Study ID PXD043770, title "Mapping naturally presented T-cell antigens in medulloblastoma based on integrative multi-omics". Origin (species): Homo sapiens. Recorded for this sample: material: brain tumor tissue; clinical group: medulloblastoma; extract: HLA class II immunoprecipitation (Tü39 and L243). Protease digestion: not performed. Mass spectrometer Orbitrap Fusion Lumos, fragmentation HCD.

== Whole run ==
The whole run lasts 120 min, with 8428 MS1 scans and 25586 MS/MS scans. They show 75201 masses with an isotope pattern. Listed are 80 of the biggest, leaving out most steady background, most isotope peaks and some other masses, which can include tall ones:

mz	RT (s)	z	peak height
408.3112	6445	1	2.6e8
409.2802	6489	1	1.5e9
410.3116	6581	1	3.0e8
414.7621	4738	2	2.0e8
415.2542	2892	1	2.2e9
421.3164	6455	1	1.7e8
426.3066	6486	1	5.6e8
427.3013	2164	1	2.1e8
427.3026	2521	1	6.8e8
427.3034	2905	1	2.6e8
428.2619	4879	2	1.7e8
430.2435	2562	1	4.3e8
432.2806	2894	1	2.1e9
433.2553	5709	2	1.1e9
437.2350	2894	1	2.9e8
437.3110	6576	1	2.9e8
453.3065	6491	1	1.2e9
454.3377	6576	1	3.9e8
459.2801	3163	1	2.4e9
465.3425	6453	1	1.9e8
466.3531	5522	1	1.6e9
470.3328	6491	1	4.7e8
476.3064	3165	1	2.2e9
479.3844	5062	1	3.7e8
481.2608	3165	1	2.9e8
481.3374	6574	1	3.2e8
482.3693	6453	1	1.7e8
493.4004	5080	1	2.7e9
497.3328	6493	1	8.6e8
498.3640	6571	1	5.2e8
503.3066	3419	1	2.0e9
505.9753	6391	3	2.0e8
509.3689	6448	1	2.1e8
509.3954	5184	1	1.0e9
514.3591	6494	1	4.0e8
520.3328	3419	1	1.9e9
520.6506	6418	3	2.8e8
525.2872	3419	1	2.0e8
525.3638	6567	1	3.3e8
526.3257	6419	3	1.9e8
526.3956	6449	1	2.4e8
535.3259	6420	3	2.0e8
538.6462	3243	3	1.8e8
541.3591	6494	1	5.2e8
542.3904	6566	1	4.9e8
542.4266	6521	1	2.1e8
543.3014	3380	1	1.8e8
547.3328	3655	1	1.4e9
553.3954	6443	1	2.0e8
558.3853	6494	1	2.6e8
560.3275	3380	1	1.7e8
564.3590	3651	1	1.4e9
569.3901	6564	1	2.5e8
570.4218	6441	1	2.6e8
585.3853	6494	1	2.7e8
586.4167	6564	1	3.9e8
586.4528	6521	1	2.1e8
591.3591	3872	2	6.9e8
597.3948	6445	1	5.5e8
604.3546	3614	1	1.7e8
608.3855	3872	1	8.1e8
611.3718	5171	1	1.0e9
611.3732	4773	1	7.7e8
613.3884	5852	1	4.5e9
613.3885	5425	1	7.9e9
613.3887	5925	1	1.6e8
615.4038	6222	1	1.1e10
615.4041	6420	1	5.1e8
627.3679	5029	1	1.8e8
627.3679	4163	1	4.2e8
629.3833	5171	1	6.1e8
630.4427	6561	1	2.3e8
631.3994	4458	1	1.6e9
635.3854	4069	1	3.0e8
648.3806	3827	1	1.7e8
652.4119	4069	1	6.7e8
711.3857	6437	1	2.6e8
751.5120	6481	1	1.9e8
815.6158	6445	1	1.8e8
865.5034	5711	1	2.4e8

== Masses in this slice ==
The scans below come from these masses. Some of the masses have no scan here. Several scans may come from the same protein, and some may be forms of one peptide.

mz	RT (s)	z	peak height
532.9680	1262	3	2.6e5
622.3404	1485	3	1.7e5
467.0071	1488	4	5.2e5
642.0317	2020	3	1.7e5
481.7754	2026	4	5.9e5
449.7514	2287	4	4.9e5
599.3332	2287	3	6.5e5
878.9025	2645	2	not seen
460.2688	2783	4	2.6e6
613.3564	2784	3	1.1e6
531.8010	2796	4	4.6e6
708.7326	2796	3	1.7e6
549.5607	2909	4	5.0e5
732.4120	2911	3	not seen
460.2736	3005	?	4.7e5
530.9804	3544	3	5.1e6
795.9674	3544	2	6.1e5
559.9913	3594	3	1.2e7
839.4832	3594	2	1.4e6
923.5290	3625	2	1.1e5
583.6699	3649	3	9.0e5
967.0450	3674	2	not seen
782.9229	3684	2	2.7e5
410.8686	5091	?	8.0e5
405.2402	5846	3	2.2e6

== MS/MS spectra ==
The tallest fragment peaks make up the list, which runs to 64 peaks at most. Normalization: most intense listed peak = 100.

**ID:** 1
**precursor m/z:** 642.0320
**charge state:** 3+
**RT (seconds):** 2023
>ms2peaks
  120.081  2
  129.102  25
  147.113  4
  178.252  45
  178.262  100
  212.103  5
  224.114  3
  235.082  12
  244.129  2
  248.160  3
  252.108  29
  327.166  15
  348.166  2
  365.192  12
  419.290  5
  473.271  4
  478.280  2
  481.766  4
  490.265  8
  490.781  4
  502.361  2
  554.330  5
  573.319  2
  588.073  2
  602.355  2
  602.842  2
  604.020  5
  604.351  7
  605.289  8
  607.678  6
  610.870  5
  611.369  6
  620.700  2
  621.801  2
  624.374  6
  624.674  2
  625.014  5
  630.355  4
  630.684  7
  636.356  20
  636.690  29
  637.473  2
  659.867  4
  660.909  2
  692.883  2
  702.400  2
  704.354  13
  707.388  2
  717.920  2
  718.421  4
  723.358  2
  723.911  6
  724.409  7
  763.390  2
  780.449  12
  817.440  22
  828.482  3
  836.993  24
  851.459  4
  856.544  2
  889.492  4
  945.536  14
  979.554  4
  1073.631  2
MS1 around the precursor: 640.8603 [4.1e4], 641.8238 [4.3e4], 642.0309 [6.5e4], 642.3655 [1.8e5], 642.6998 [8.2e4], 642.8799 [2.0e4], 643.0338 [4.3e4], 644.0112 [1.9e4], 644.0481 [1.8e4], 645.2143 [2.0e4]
Fragment assignments:
* 147.113 = y1 +K
* 248.160 = y2 +T
* 490.265 = y4 +QN
* 605.289 = y5 +D
* 704.354 = y6 +V
* 817.440 = y7 +I
* 945.536 = y8 +K
* 473.271 = y8(2+)
* 1073.631 = y9 +K
* 602.842 = y10(2+) +M
* 659.867 = y11(2+) +N
* 723.911 = y12(2+) +K
* 780.449 = y13(2+) +L
* 836.993 = y14(2+) +L
* 604.020 = y15(3+) +H
* 252.108 = b2 +NH
* 365.192 = b3 +L
* 478.280 = b4 +L
* 851.459 = b7 +KNM
* 979.554 = b8 +K
* 554.330 = b9(2+) +K
* 610.870 = b10(2+) +I
* 717.920 = b12(2+) +VD
* 889.492 = b15(2+) +QNT
* 129.102 = y1-18
* 828.482 = y14-17(2+)
* 235.082 = b2-17
* 348.166 = b3-17
* 702.400 = b6-18
* 481.766 = b8-17(2+)
* 602.355 = b10-17(2+)
* 224.114 = a2
* 636.356 = parent-17(3+)
* 604.351 = y15(3+)+i
* 611.369 = b10(2+)+i
* 636.690 = parent-17(3+)+i
* 724.409 = y12(2+)+i
Best hit: NHLLKNMKKIVDQNTK, probability 99%

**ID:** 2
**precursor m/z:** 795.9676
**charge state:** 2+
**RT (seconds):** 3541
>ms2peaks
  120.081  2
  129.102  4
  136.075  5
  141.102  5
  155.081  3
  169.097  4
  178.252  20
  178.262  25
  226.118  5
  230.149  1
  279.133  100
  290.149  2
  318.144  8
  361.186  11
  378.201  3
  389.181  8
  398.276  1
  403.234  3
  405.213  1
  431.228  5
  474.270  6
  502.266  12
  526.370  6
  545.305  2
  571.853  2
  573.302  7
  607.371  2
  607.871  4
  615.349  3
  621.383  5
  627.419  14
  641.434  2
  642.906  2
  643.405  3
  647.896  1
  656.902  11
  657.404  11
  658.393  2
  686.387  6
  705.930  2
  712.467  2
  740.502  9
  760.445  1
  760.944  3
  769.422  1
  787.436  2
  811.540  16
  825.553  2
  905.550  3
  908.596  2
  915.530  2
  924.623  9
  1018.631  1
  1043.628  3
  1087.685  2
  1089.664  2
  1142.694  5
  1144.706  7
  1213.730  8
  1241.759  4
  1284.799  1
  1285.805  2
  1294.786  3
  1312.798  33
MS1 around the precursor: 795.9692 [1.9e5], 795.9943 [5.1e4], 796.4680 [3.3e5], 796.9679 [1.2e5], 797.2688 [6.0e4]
Fragment assignments:
* 279.133 = y2 +PY
* 378.201 = y3 +V
* 905.550 = y8
* 1018.631 = y9 +I
* 1089.664 = y10 +A
* 760.445 = y14(2+)
* 169.097 = b2 +AP
* 226.118 = b3 +G
* 389.181 = b4 +Y
* 502.266 = b5 +L
* 573.302 = b6 +A
* 686.387 = b7 +I
* 787.436 = b8 +T
* 915.530 = b9 +K
* 1043.628 = b10 +K
* 1142.694 = b11 +V
* 571.853 = b11(2+)
* 1213.730 = b12 +A
* 607.371 = b12(2+)
* 1312.798 = b13 +V
* 656.902 = b13(2+)
* 431.228 = y4-18
* 769.422 = b8-18
* 1294.786 = b13-18
* 647.896 = b13-18(2+)
* 141.102 = a2
* 361.186 = a4
* 474.270 = a5
* 545.305 = a6
* 658.393 = a7
* 1284.799 = a13
* 155.081 = PG internal
* 230.149 = TK internal
* 318.144 = PGY internal
* 398.276 = KVAV internal
* 405.213 = GYLA internal
* 615.349 = PGYLAI internal
* 136.075 = imm. Y
* 657.404 = b13(2+)+i
* 1285.805 = a13+i
Best hit: APGYLAITKKVAVPY, probability 99%

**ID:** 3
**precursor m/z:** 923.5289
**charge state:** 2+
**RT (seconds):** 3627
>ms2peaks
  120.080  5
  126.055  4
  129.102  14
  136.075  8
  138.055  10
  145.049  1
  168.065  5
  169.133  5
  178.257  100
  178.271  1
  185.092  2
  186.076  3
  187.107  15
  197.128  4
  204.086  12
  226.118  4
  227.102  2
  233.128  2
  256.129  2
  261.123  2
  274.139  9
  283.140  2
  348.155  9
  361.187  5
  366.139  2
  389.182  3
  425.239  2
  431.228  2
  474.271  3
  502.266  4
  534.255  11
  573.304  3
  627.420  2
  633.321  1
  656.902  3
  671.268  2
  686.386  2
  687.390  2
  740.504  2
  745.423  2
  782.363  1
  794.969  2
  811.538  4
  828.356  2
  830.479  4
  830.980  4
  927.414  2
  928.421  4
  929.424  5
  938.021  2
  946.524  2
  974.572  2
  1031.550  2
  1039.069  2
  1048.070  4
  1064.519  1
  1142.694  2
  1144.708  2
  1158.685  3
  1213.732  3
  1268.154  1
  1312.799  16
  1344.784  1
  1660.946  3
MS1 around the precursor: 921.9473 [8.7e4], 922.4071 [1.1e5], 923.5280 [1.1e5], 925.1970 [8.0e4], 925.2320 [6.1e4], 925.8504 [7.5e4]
Against scan 2, this peptide measures about 255.12 Da heavier. Recurring here: that scan's b4, b5, b6, b7, b11, b12, b13 and b13(2+). Moved by the same mass: that scan's y2 to 534.255 (y5 here), y3 to 633.321 (y6 here), y10 to 1344.784 (y13 here).
Fragment assignments:
* 187.107 = y2 +PA
* 274.139 = y3 +S
* 534.255 = y5 +PY
* 633.321 = y6 +V
* 1344.784 = y13
* 226.118 = b3 +APG
* 389.182 = b4 +Y
* 502.266 = b5 +L
* 573.304 = b6 +A
* 686.386 = b7 +I
* 1142.694 = b11
* 1213.732 = b12 +A
* 1312.799 = b13 +V
* 656.902 = b13(2+)
* 830.479 = b16(2+) +PYS
* 256.129 = y3-18
* 361.187 = a4
* 474.271 = a5
* 348.155 = PYS internal
* 431.228 = PGYL internal
* 136.075 = imm. Y
* 830.980 = b16(2+)+i
Best hit: APGYLAITKKVAVPYSPA, probability 99%

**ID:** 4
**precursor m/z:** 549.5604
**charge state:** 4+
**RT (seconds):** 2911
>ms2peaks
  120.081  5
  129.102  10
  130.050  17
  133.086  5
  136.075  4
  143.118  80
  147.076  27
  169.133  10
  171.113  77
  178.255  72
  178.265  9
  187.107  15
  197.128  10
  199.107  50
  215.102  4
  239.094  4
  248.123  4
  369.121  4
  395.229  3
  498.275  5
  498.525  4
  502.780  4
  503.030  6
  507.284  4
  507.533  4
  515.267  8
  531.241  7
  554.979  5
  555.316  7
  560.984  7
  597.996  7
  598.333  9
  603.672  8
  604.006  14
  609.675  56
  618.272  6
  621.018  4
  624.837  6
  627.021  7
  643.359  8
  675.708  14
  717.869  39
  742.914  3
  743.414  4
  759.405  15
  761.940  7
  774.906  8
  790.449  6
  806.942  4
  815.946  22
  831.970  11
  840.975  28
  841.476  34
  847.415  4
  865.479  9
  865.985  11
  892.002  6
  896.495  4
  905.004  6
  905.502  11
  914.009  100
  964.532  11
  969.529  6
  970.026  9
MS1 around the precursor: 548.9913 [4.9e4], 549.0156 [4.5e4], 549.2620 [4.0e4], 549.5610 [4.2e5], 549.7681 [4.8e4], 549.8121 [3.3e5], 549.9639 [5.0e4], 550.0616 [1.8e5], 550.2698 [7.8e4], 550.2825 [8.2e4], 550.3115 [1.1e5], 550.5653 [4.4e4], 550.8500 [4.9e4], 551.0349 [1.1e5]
Fragment assignments:
* 147.076 = y1 +Q
* 248.123 = y2 +T
* 531.241 = y5 +PEG
* 618.272 = y6 +S
* 847.415 = y8 +TK
* 759.405 = y13(2+)
* 815.946 = y14(2+) +I
* 865.479 = y15(2+) +V
* 914.009 = y16(2+) +P
* 609.675 = y16(3+)
* 964.532 = y17(2+) +T
* 643.359 = y17(3+)
* 675.708 = y18(3+) +P
* 171.113 = b2 +AV
* 130.050 = y1-17
* 806.942 = y14-18(2+)
* 905.004 = y16-18(2+)
* 905.502 = y16-17(2+)
* 143.118 = a2
* 169.133 = VP-28 internal
* 197.128 = VP internal
* 199.107 = PT internal
* 395.229 = VPTP internal
* 865.985 = y15(2+)+i
Best hit: AVPTPVITWRKVTKSPEGTQ, probability 99%

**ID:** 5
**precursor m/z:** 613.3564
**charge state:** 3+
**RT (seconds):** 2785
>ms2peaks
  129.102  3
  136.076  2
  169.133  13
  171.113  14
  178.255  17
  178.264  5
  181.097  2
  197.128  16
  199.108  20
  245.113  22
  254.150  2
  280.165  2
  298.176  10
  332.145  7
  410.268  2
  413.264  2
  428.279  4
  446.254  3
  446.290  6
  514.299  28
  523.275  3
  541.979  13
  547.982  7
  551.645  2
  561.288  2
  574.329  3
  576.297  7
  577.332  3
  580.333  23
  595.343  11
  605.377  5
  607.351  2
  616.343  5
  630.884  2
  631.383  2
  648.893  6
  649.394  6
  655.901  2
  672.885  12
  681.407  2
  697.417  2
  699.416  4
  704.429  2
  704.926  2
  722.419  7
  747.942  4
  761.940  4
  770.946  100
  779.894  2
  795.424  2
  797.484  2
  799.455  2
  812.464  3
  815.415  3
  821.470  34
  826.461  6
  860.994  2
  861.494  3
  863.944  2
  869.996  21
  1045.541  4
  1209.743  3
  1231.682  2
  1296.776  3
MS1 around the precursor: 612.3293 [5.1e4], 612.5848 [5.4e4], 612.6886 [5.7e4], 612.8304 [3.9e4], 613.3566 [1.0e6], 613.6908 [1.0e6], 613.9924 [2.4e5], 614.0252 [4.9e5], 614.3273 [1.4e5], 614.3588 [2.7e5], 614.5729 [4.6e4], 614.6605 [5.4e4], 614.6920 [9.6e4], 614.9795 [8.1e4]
Fragment assignments:
* 245.113 = y2 +PE
* 332.145 = y3 +S
* 561.288 = y5 +TK
* 1231.682 = y10
* 616.343 = y10(2+)
* 672.885 = y11(2+) +I
* 722.419 = y12(2+) +V
* 770.946 = y13(2+) +P
* 514.299 = y13(3+)
* 821.470 = y14(2+) +T
* 547.982 = y14(3+)
* 869.996 = y15(2+) +P
* 580.333 = y15(3+)
* 197.128 = b2 +VP
* 298.176 = b3 +T
* 797.484 = b14(2+)
* 761.940 = y13-18(2+)
* 812.464 = y14-18(2+)
* 860.994 = y15-18(2+)
* 280.165 = b3-18
* 681.407 = b12-17(2+)
* 169.133 = a2
* 607.351 = parent-18(3+)
* 171.113 = PT-28 internal
* 181.097 = PT-18 internal
* 199.108 = PT internal
* 861.494 = y15-18(2+)+i
Best hit: VPTPVITWRKVTKSPE, probability 99%

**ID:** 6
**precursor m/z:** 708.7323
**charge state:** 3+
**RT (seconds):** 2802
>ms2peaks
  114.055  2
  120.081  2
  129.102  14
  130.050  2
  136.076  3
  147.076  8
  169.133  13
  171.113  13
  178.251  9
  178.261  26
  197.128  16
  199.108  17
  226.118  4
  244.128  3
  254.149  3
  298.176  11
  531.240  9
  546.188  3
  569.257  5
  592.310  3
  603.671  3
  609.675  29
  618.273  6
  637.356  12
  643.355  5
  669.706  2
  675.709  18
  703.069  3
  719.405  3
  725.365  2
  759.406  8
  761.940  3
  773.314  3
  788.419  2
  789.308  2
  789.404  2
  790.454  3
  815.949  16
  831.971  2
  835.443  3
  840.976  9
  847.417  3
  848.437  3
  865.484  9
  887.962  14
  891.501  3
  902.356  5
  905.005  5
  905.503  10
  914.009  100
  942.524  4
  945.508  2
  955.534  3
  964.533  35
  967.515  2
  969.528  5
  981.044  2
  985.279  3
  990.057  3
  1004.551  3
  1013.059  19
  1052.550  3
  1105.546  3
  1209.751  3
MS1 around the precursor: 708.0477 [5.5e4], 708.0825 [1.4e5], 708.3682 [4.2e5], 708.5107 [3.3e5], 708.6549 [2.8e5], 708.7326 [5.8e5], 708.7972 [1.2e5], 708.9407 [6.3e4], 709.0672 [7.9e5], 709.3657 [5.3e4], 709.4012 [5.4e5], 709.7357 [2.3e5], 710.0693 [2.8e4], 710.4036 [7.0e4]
Relative to scan 4, the neutral mass is about 71.04 Da lighter. Shared peaks include scan 4's y13(2+), y14(2+), y15(2+), y16(2+), y16(3+), y17(2+), y17(3+) and y18(3+).
Fragment assignments:
* 147.076 = y1 +Q
* 531.240 = y5
* 618.273 = y6 +S
* 847.417 = y8 +TK
* 759.406 = y13(2+)
* 815.949 = y14(2+) +I
* 865.484 = y15(2+) +V
* 914.009 = y16(2+) +P
* 609.675 = y16(3+)
* 964.533 = y17(2+) +T
* 643.355 = y17(3+)
* 1013.059 = y18(2+) +P
* 675.709 = y18(3+)
* 197.128 = b2 +VP
* 298.176 = b3 +T
* 130.050 = y1-17
* 905.005 = y16-18(2+)
* 905.503 = y16-17(2+)
* 955.534 = y17-18(2+)
* 1004.551 = y18-17(2+)
* 981.044 = b18-17(2+)
* 169.133 = a2
* 171.113 = PT-28 internal
* 199.108 = PT internal
Best hit: VPTPVITWRKVTKSPEGTQ, probability 99%

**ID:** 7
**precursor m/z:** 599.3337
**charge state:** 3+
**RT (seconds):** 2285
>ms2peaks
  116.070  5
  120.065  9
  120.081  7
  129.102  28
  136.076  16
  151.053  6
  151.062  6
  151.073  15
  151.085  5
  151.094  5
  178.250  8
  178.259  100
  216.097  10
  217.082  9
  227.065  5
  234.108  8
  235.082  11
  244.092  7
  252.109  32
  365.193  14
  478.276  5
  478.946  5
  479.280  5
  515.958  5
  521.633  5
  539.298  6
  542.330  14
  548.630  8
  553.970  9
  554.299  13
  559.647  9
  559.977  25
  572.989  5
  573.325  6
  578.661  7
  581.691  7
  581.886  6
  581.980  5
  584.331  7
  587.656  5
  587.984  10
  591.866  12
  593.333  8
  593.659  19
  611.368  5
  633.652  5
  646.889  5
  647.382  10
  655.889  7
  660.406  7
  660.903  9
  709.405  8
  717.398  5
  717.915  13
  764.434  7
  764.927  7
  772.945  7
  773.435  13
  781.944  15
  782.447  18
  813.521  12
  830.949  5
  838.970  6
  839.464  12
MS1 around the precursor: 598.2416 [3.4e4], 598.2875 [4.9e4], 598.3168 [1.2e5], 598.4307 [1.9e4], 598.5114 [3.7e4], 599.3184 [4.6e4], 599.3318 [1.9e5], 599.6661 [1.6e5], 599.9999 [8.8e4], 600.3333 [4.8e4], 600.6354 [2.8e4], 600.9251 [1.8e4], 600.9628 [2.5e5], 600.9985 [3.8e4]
Against scan 1, the neutral mass is about 128.09 Da lighter. The peaks in common include that scan's b2, b3, b4 and b12(2+). Shifted by that mass, divided by the ion's charge: that scan's y2 to 120.065 (y1 here), y14(2+) to 772.945 (y13(2+) here).
Fragment assignments:
* 120.065 = y1 +T
* 234.108 = y2 +N
* 772.945 = y13(2+)
* 252.109 = b2 +NH
* 365.193 = b3 +L
* 478.276 = b4 +L
* 660.406 = b11(2+)
* 717.915 = b12(2+) +D
* 781.944 = b13(2+) +Q
* 838.970 = b14(2+) +N
* 216.097 = y2-18
* 217.082 = y2-17
* 764.434 = y13-17(2+)
* 235.082 = b2-17
* 709.405 = b12-17(2+)
* 773.435 = b13-17(2+)
* 593.333 = parent-18(3+)
* 593.659 = parent-17(3+)
* 660.903 = b11(2+)+i
* 782.447 = b13(2+)+i
Best hit: NHLLKNMKKIVDQNT, probability 99%

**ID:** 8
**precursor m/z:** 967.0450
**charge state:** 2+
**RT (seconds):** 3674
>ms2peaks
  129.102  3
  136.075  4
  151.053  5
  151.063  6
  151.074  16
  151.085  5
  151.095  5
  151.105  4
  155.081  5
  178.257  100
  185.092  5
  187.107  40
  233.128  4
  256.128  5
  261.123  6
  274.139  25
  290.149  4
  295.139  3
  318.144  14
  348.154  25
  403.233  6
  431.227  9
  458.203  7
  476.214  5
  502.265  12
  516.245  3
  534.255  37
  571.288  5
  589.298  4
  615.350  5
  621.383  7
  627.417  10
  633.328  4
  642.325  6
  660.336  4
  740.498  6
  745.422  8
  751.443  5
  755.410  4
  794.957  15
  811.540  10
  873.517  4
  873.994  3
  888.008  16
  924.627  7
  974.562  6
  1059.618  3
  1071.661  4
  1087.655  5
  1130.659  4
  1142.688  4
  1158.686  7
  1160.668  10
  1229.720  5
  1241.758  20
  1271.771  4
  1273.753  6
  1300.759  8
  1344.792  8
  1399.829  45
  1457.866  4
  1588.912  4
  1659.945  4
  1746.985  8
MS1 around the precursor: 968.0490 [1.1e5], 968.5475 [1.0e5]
Compared with scan 3, this peptide measures about 87.03 Da heavier. The peaks in common include scan 3's y2, y3, y5, y6 and y13. Shifted by that mass: scan 3's b4 to 476.214 (b5 here), b5 to 589.298 (b6 here), b6 to 660.336 (b7 here), b11 to 1229.720 (b12 here), b12 to 1300.759 (b13 here).
Fragment assignments:
* 187.107 = y2 +PA
* 274.139 = y3 +S
* 534.255 = y5 +PY
* 633.328 = y6 +V
* 1059.618 = y10
* 1160.668 = y11 +T
* 1273.753 = y12 +I
* 1344.792 = y13 +A
* 1457.866 = y14 +L
* 888.008 = y17(2+) +PGY
* 256.128 = b3 +SAP
* 476.214 = b5 +GY
* 589.298 = b6 +L
* 660.336 = b7 +A
* 1130.659 = b11
* 1229.720 = b12 +V
* 1300.759 = b13 +A
* 1399.829 = b14 +V
* 1659.945 = b16 +PY
* 1746.985 = b17 +S
* 873.994 = b17(2+)
* 516.245 = y5-18
* 295.139 = b4-18
* 458.203 = b5-18
* 571.288 = b6-18
* 642.325 = b7-18
* 755.410 = b8-18
* 155.081 = PG internal
* 185.092 = SP internal
* 233.128 = PY-28 internal
* 261.123 = PY internal
* 318.144 = PGY internal
* 348.154 = PYS internal
* 431.227 = PGYL internal
* 502.265 = PGYLA internal
* 615.350 = PGYLAI internal
* 136.075 = imm. Y
Best hit: SAPGYLAITKKVAVPYSPA, probability 99%

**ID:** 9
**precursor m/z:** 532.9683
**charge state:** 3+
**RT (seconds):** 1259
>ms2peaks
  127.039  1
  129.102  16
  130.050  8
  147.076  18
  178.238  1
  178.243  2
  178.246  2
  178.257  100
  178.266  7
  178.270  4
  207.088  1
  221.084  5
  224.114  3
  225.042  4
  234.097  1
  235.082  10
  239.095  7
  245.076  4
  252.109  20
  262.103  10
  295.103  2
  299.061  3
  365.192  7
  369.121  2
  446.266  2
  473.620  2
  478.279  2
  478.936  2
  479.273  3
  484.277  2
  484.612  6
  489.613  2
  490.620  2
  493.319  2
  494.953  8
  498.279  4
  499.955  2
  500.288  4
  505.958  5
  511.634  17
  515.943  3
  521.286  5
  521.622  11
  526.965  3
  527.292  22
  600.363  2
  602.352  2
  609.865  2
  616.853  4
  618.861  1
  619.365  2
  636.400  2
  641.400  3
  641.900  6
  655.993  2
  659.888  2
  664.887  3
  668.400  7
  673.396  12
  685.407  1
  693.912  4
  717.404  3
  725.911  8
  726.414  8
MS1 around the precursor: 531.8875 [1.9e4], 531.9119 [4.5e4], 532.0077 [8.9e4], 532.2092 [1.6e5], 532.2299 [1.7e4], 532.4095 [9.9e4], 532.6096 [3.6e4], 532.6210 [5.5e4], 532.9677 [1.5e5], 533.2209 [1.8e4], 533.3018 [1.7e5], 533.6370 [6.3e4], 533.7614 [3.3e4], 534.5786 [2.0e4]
Compared with scan 7, this peptide measures about 199.10 Da lighter. Shared peaks include that scan's b2, b3 and b4. Shifted by that mass, divided by the ion's charge: that scan's y13(2+) to 673.396 (y11(2+) here).
Fragment assignments:
* 147.076 = y1 +Q
* 262.103 = y2 +D
* 602.352 = y5 +KIV
* 616.853 = y10(2+)
* 673.396 = y11(2+) +L
* 494.953 = y12(3+) +H
* 252.109 = b2 +NH
* 365.192 = b3 +L
* 478.279 = b4 +L
* 498.279 = b8(2+)
* 618.861 = b10(2+) +KI
* 668.400 = b11(2+) +V
* 725.911 = b12(2+) +D
* 130.050 = y1-17
* 245.076 = y2-17
* 641.400 = y11-64(2+)
* 664.887 = y11-17(2+)
* 234.097 = b2-18
* 235.082 = b2-17
* 609.865 = b10-18(2+)
* 659.888 = b11-17(2+)
* 717.404 = b12-17(2+)
* 224.114 = a2
* 511.634 = parent-64(3+)
* 526.965 = parent-18(3+)
* 527.292 = parent-17(3+)
* 619.365 = b10(2+)+i
* 726.414 = b12(2+)+i
Best hit: NHLLKNM[Oxidation]KKIVDQ, probability 99%

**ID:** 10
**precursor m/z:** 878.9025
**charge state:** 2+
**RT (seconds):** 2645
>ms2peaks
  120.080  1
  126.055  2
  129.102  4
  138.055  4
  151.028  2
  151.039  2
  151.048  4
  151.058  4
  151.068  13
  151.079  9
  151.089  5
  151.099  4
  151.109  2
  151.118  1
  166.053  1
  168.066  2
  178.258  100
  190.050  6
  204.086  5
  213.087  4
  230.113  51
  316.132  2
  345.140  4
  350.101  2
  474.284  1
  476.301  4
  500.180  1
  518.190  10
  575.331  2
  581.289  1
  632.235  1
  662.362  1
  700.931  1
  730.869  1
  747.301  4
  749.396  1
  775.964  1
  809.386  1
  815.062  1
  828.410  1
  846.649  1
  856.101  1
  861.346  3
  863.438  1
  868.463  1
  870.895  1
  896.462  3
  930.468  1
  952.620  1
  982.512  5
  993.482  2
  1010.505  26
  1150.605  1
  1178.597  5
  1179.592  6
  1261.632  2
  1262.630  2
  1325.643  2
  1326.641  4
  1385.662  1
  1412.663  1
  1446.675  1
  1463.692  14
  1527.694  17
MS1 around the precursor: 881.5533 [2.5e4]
Fragment assignments:
* 230.113 = y2 +PN
* 345.140 = y3 +D
* 747.301 = y7
* 861.346 = y8 +N
* 575.331 = b5
* 662.362 = b6 +S
* 749.396 = b7 +S
* 896.462 = b8 +F
* 1010.505 = b9 +N
* 1178.597 = b11 +PA
* 1325.643 = b12 +M[Oxidation]
* 1412.663 = b13 +S
* 1527.694 = b14 +D
* 213.087 = y2-17
* 632.235 = y6-18
* 993.482 = b9-17
* 581.289 = b11-17(2+)
* 1261.632 = b12-64
* 1463.692 = b14-64
* 868.463 = a8
* 982.512 = a9
* 1150.605 = a11
* 316.132 = PAM[Oxidation] internal
* 350.101 = M[Oxidation]SD internal
* 518.190 = PAM[Oxidation]SD internal
* 120.080 = imm. F
* 1179.592 = b11+i
* 1262.630 = b12-64+i
Best hit: LARAYSSFNPAM[Oxidation]SDPN, probability 99%

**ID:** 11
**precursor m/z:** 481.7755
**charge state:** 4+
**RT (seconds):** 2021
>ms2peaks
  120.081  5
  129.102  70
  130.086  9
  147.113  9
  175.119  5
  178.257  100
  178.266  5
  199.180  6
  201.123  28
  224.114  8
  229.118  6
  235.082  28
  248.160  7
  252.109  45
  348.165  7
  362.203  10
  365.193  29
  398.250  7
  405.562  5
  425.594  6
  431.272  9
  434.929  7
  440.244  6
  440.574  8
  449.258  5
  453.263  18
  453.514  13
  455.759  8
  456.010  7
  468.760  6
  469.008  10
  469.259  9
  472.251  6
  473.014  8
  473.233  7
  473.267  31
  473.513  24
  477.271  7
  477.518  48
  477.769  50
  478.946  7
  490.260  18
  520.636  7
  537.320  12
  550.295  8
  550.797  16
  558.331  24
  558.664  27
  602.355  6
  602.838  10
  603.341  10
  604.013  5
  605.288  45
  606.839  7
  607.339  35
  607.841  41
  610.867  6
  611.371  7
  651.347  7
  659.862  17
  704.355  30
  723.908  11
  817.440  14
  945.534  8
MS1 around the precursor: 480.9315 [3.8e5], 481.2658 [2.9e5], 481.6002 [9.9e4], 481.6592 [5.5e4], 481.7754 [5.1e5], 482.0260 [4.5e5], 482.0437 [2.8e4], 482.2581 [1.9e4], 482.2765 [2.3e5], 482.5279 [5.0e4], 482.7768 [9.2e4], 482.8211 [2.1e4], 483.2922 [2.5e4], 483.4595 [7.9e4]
Same neutral mass as scan 1, at another charge and at about the same time. Shared peaks include scan 1's y6, y7, y8, y8(2+), y10(2+), y11(2+), y12(2+) and y15(3+).
Fragment assignments:
* 147.113 = y1 +K
* 248.160 = y2 +T
* 362.203 = y3 +N
* 490.260 = y4 +Q
* 605.288 = y5 +D
* 704.355 = y6 +V
* 817.440 = y7 +I
* 945.534 = y8 +K
* 473.267 = y8(2+)
* 537.320 = y9(2+) +K
* 602.838 = y10(2+) +M
* 659.862 = y11(2+) +N
* 440.244 = y11(3+)
* 723.908 = y12(2+) +K
* 520.636 = y13(3+) +L
* 558.331 = y14(3+) +L
* 604.013 = y15(3+) +H
* 453.263 = y15(4+)
* 252.109 = b2 +NH
* 365.193 = b3 +L
* 610.867 = b10(2+)
* 478.946 = b12(3+) +VD
* 129.102 = y1-18
* 130.086 = y1-17
* 472.251 = y4-18
* 473.233 = y4-17
* 651.347 = y11-17(2+)
* 235.082 = b2-17
* 348.165 = b3-17
* 602.355 = b10-17(2+)
* 224.114 = a2
* 477.271 = parent-18(4+)
* 477.518 = parent-17(4+)
* 440.574 = y11(3+)+i
* 453.514 = y15(4+)+i
* 477.769 = parent-17(4+)+i
* 558.664 = y14(3+)+i
* 603.341 = y10(2+)+i
* 611.371 = b10(2+)+i
Best hit: NHLLKNMKKIVDQNTK, probability 99%

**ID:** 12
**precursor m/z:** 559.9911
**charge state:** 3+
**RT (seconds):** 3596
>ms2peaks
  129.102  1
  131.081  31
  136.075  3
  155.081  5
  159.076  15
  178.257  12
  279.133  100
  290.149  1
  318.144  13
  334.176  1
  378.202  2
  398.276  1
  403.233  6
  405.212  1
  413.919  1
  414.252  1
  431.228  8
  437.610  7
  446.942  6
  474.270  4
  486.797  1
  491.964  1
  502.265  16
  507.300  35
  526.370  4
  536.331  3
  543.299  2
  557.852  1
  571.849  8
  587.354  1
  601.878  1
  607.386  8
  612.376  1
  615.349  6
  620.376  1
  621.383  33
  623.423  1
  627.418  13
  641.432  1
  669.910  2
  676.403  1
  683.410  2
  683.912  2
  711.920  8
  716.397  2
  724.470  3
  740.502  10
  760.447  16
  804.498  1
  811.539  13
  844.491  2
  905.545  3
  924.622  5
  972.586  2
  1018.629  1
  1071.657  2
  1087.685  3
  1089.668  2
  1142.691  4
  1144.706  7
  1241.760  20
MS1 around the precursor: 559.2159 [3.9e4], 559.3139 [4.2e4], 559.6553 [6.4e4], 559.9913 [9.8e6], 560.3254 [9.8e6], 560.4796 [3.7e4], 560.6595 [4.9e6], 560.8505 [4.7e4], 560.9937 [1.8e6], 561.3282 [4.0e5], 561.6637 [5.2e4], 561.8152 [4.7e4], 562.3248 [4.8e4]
Relative to scan 2, this peptide measures about 87.03 Da heavier. Recurring here: that scan's y2, y3, y8, y9, y10 and y14(2+).
Fragment assignments:
* 279.133 = y2 +PY
* 378.202 = y3 +V
* 676.403 = y6 +KVA
* 804.498 = y7 +K
* 905.545 = y8 +T
* 1018.629 = y9 +I
* 1089.668 = y10 +A
* 601.878 = y11(2+) +L
* 683.410 = y12(2+) +Y
* 711.920 = y13(2+) +G
* 760.447 = y14(2+) +P
* 507.300 = y14(3+)
* 159.076 = b2 +SA
* 431.228 = y4-18
* 1071.657 = y10-18
* 536.331 = y10-18(2+)
* 131.081 = a2
* 155.081 = PG internal
* 318.144 = PGY internal
* 334.176 = GYL internal
* 398.276 = KVAV internal
* 405.212 = GYLA internal
* 502.265 = PGYLA internal
* 615.349 = PGYLAI internal
* 136.075 = imm. Y
* 683.912 = y12(2+)+i
Best hit: SAPGYLAITKKVAVPY, probability 99%

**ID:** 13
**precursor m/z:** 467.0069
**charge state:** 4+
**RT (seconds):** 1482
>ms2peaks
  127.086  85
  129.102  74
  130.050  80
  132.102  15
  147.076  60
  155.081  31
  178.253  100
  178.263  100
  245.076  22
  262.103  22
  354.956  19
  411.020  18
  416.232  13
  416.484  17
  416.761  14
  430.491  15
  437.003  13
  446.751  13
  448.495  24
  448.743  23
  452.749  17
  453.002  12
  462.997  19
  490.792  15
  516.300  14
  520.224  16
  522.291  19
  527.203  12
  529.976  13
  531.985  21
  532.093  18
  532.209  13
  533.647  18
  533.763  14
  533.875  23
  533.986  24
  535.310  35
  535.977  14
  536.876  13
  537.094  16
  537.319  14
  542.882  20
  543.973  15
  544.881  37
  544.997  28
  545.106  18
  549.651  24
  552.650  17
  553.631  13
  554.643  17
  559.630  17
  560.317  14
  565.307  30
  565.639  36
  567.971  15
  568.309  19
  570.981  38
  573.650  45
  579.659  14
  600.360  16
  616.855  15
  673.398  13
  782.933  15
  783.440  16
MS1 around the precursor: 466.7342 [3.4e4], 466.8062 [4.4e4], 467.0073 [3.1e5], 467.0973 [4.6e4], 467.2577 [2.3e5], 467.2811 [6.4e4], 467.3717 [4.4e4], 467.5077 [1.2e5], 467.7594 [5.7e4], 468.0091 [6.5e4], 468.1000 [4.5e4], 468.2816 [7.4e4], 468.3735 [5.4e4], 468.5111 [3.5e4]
Compared with scan 9, this peptide measures about 268.12 Da heavier. Shared peaks include that scan's y1, y2, y10(2+) and y11(2+). Moved by the same mass: that scan's b2 to 520.224 (b5 here).
Fragment assignments:
* 147.076 = y1 +Q
* 262.103 = y2 +D
* 560.317 = y9(2+)
* 616.855 = y10(2+) +L
* 673.398 = y11(2+) +L
* 570.981 = y14(3+) +NNH
* 452.749 = y15(4+) +P
* 155.081 = b2 +GP
* 520.224 = b5 +NNH
* 535.310 = b14(3+)
* 573.650 = b15(3+) +D
* 130.050 = y1-17
* 245.076 = y2-17
* 127.086 = a2
* 453.002 = y15(4+)+i
Best hit: GPNNHLLKNM[Oxidation]KKIVDQ, probability 90%

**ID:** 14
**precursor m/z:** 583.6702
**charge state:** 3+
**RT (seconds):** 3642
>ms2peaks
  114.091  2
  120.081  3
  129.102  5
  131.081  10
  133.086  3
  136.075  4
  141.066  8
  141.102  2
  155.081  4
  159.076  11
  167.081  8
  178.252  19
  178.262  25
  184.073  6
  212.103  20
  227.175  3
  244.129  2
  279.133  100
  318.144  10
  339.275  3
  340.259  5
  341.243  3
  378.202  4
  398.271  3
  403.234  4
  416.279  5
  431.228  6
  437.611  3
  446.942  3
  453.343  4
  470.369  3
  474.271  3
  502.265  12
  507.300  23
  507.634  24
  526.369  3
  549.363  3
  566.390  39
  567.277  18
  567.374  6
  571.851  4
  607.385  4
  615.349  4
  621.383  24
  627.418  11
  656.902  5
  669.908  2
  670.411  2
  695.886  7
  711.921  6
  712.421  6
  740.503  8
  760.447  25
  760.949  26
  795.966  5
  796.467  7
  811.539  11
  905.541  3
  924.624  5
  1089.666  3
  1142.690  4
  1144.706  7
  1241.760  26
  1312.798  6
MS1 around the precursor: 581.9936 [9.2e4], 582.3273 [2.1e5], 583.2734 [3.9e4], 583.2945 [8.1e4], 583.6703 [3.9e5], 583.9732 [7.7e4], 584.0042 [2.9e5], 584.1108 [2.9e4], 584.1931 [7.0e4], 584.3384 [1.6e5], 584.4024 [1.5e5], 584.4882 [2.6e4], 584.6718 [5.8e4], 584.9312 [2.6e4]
Relative to scan 12, the neutral mass is about 71.04 Da heavier. Shared peaks include that scan's y2, y3, y8, y10, y13(2+), y14(2+) and y14(3+).
Fragment assignments:
* 279.133 = y2 +PY
* 378.202 = y3 +V
* 905.541 = y8
* 1089.666 = y10 +AI
* 711.921 = y13(2+) +GYL
* 760.447 = y14(2+) +P
* 507.300 = y14(3+)
* 795.966 = y15(2+) +A
* 159.076 = b2 +AS
* 431.228 = y4-18
* 141.066 = b2-18
* 212.103 = b3-18
* 131.081 = a2
* 318.144 = PGY internal
* 502.265 = PGYLA internal
* 615.349 = PGYLAI internal
* 136.075 = imm. Y
* 507.634 = y14(3+)+i
* 712.421 = y13(2+)+i
* 760.949 = y14(2+)+i
* 796.467 = y15(2+)+i
Best hit: ASAPGYLAITKKVAVPY, probability 90%

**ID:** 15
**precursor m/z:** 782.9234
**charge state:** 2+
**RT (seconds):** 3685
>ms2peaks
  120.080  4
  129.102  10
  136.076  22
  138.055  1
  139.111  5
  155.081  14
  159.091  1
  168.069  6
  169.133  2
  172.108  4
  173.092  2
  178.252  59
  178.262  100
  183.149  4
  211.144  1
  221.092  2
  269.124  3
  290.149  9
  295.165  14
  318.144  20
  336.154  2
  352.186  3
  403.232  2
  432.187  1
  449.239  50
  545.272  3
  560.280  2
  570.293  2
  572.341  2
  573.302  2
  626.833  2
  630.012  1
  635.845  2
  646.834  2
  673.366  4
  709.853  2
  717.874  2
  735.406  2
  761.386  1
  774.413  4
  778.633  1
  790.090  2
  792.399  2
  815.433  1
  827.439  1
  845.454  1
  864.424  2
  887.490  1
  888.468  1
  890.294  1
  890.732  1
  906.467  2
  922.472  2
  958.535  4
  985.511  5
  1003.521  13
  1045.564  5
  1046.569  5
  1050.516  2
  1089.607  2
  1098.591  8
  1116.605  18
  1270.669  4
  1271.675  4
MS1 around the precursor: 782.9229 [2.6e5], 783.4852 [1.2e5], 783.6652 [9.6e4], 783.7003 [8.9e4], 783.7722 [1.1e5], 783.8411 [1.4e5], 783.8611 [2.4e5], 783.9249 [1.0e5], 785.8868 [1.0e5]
Fragment assignments:
* 295.165 = y2 +YL
* 352.186 = y3 +G
* 449.239 = y4 +P
* 211.144 = b2 +IP
* 545.272 = b5 +GNY
* 673.366 = b6 +K
* 887.490 = b8 +LT
* 958.535 = b9 +A
* 1045.564 = b10 +S
* 1116.605 = b11 +A
* 1270.669 = b13 +PG
* 635.845 = b13(2+)
* 761.386 = y8-18
* 1098.591 = b11-18
* 626.833 = b13-18(2+)
* 183.149 = a2
* 774.413 = parent-17(2+)
* 269.124 = PGN internal
* 318.144 = PGY internal
* 432.187 = PGNY internal
* 560.280 = PGNYK internal
* 136.076 = imm. Y
* 1046.569 = b10+i
* 1271.675 = b13+i
Best hit: IPGNYKLTASAPGYL, probability 99%

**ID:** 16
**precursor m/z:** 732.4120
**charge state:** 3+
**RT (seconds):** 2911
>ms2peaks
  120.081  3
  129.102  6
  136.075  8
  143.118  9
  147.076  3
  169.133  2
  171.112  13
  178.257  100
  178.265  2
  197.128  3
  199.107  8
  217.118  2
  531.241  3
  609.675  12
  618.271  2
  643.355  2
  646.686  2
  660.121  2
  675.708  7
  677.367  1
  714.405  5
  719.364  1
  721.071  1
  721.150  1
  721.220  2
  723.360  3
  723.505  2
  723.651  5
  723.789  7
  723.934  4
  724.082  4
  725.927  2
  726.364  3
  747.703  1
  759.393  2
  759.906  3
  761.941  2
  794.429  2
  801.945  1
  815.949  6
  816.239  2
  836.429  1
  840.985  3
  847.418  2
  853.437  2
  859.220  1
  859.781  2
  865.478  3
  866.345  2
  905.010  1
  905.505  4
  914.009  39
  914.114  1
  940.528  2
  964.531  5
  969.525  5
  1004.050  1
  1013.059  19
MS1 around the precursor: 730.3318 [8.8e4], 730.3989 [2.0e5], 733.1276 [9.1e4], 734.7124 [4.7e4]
Same neutral mass as scan 4, in a different charge state and at about the same time. Shared peaks include scan 4's y6, y8, y14(2+), y15(2+), y16(2+), y17(2+), y17(3+) and y18(3+).
Fragment assignments:
* 147.076 = y1 +Q
* 531.241 = y5
* 618.271 = y6 +S
* 847.418 = y8 +TK
* 815.949 = y14(2+)
* 865.478 = y15(2+) +V
* 914.009 = y16(2+) +P
* 964.531 = y17(2+) +T
* 643.355 = y17(3+)
* 1013.059 = y18(2+) +P
* 675.708 = y18(3+)
* 171.112 = b2 +AV
* 905.010 = y16-18(2+)
* 1004.050 = y18-18(2+)
* 143.118 = a2
Best hit: AVPTPVITWRKVTKSPEGTQ, probability 99%

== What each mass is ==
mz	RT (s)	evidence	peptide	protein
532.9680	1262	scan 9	NHLLKNM[Oxidation]KKIVDQ	CPE
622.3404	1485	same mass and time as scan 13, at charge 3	GPNNHLLKNM[Oxidation]KKIVDQ	CPE
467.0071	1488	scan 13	GPNNHLLKNM[Oxidation]KKIVDQ	CPE
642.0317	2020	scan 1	NHLLKNMKKIVDQNTK	CPE
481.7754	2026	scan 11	NHLLKNMKKIVDQNTK	CPE
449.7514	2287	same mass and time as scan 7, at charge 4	NHLLKNMKKIVDQNT	CPE
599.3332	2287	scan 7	NHLLKNMKKIVDQNT	CPE
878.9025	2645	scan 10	LARAYSSFNPAM[Oxidation]SDPN	CPE
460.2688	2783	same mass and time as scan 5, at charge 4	VPTPVITWRKVTKSPE	IGFBPL1
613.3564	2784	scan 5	VPTPVITWRKVTKSPE	IGFBPL1
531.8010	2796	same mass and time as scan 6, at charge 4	VPTPVITWRKVTKSPEGTQ	IGFBPL1
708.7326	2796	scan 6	VPTPVITWRKVTKSPEGTQ	IGFBPL1
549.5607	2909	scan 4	AVPTPVITWRKVTKSPEGTQ	IGFBPL1
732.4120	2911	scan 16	AVPTPVITWRKVTKSPEGTQ	IGFBPL1
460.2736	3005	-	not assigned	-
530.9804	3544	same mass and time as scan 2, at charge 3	APGYLAITKKVAVPY	CPE
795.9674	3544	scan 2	APGYLAITKKVAVPY	CPE
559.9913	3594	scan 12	SAPGYLAITKKVAVPY	CPE
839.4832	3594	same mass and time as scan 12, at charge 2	SAPGYLAITKKVAVPY	CPE
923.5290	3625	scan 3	APGYLAITKKVAVPYSPA	CPE
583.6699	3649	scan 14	ASAPGYLAITKKVAVPY	CPE
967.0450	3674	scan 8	SAPGYLAITKKVAVPYSPA	CPE
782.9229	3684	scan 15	IPGNYKLTASAPGYL	CPE
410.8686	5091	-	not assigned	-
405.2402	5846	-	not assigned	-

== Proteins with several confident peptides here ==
- Scans 1, 2, 3, 7, 8, 9, 10, 11, 12, 13, 14 and 15: 11 peptides of Carboxypeptidase E (CPE, P16870). These scans cover residues 206-224, 281-296 and 415-442 of its 476 residues.
- Scans 4, 5, 6 and 16: 3 peptides of Insulin-like growth factor-binding protein-like 1 (IGFBPL1, Q8WX77). These scans cover residues 180-199 of its 278 residues.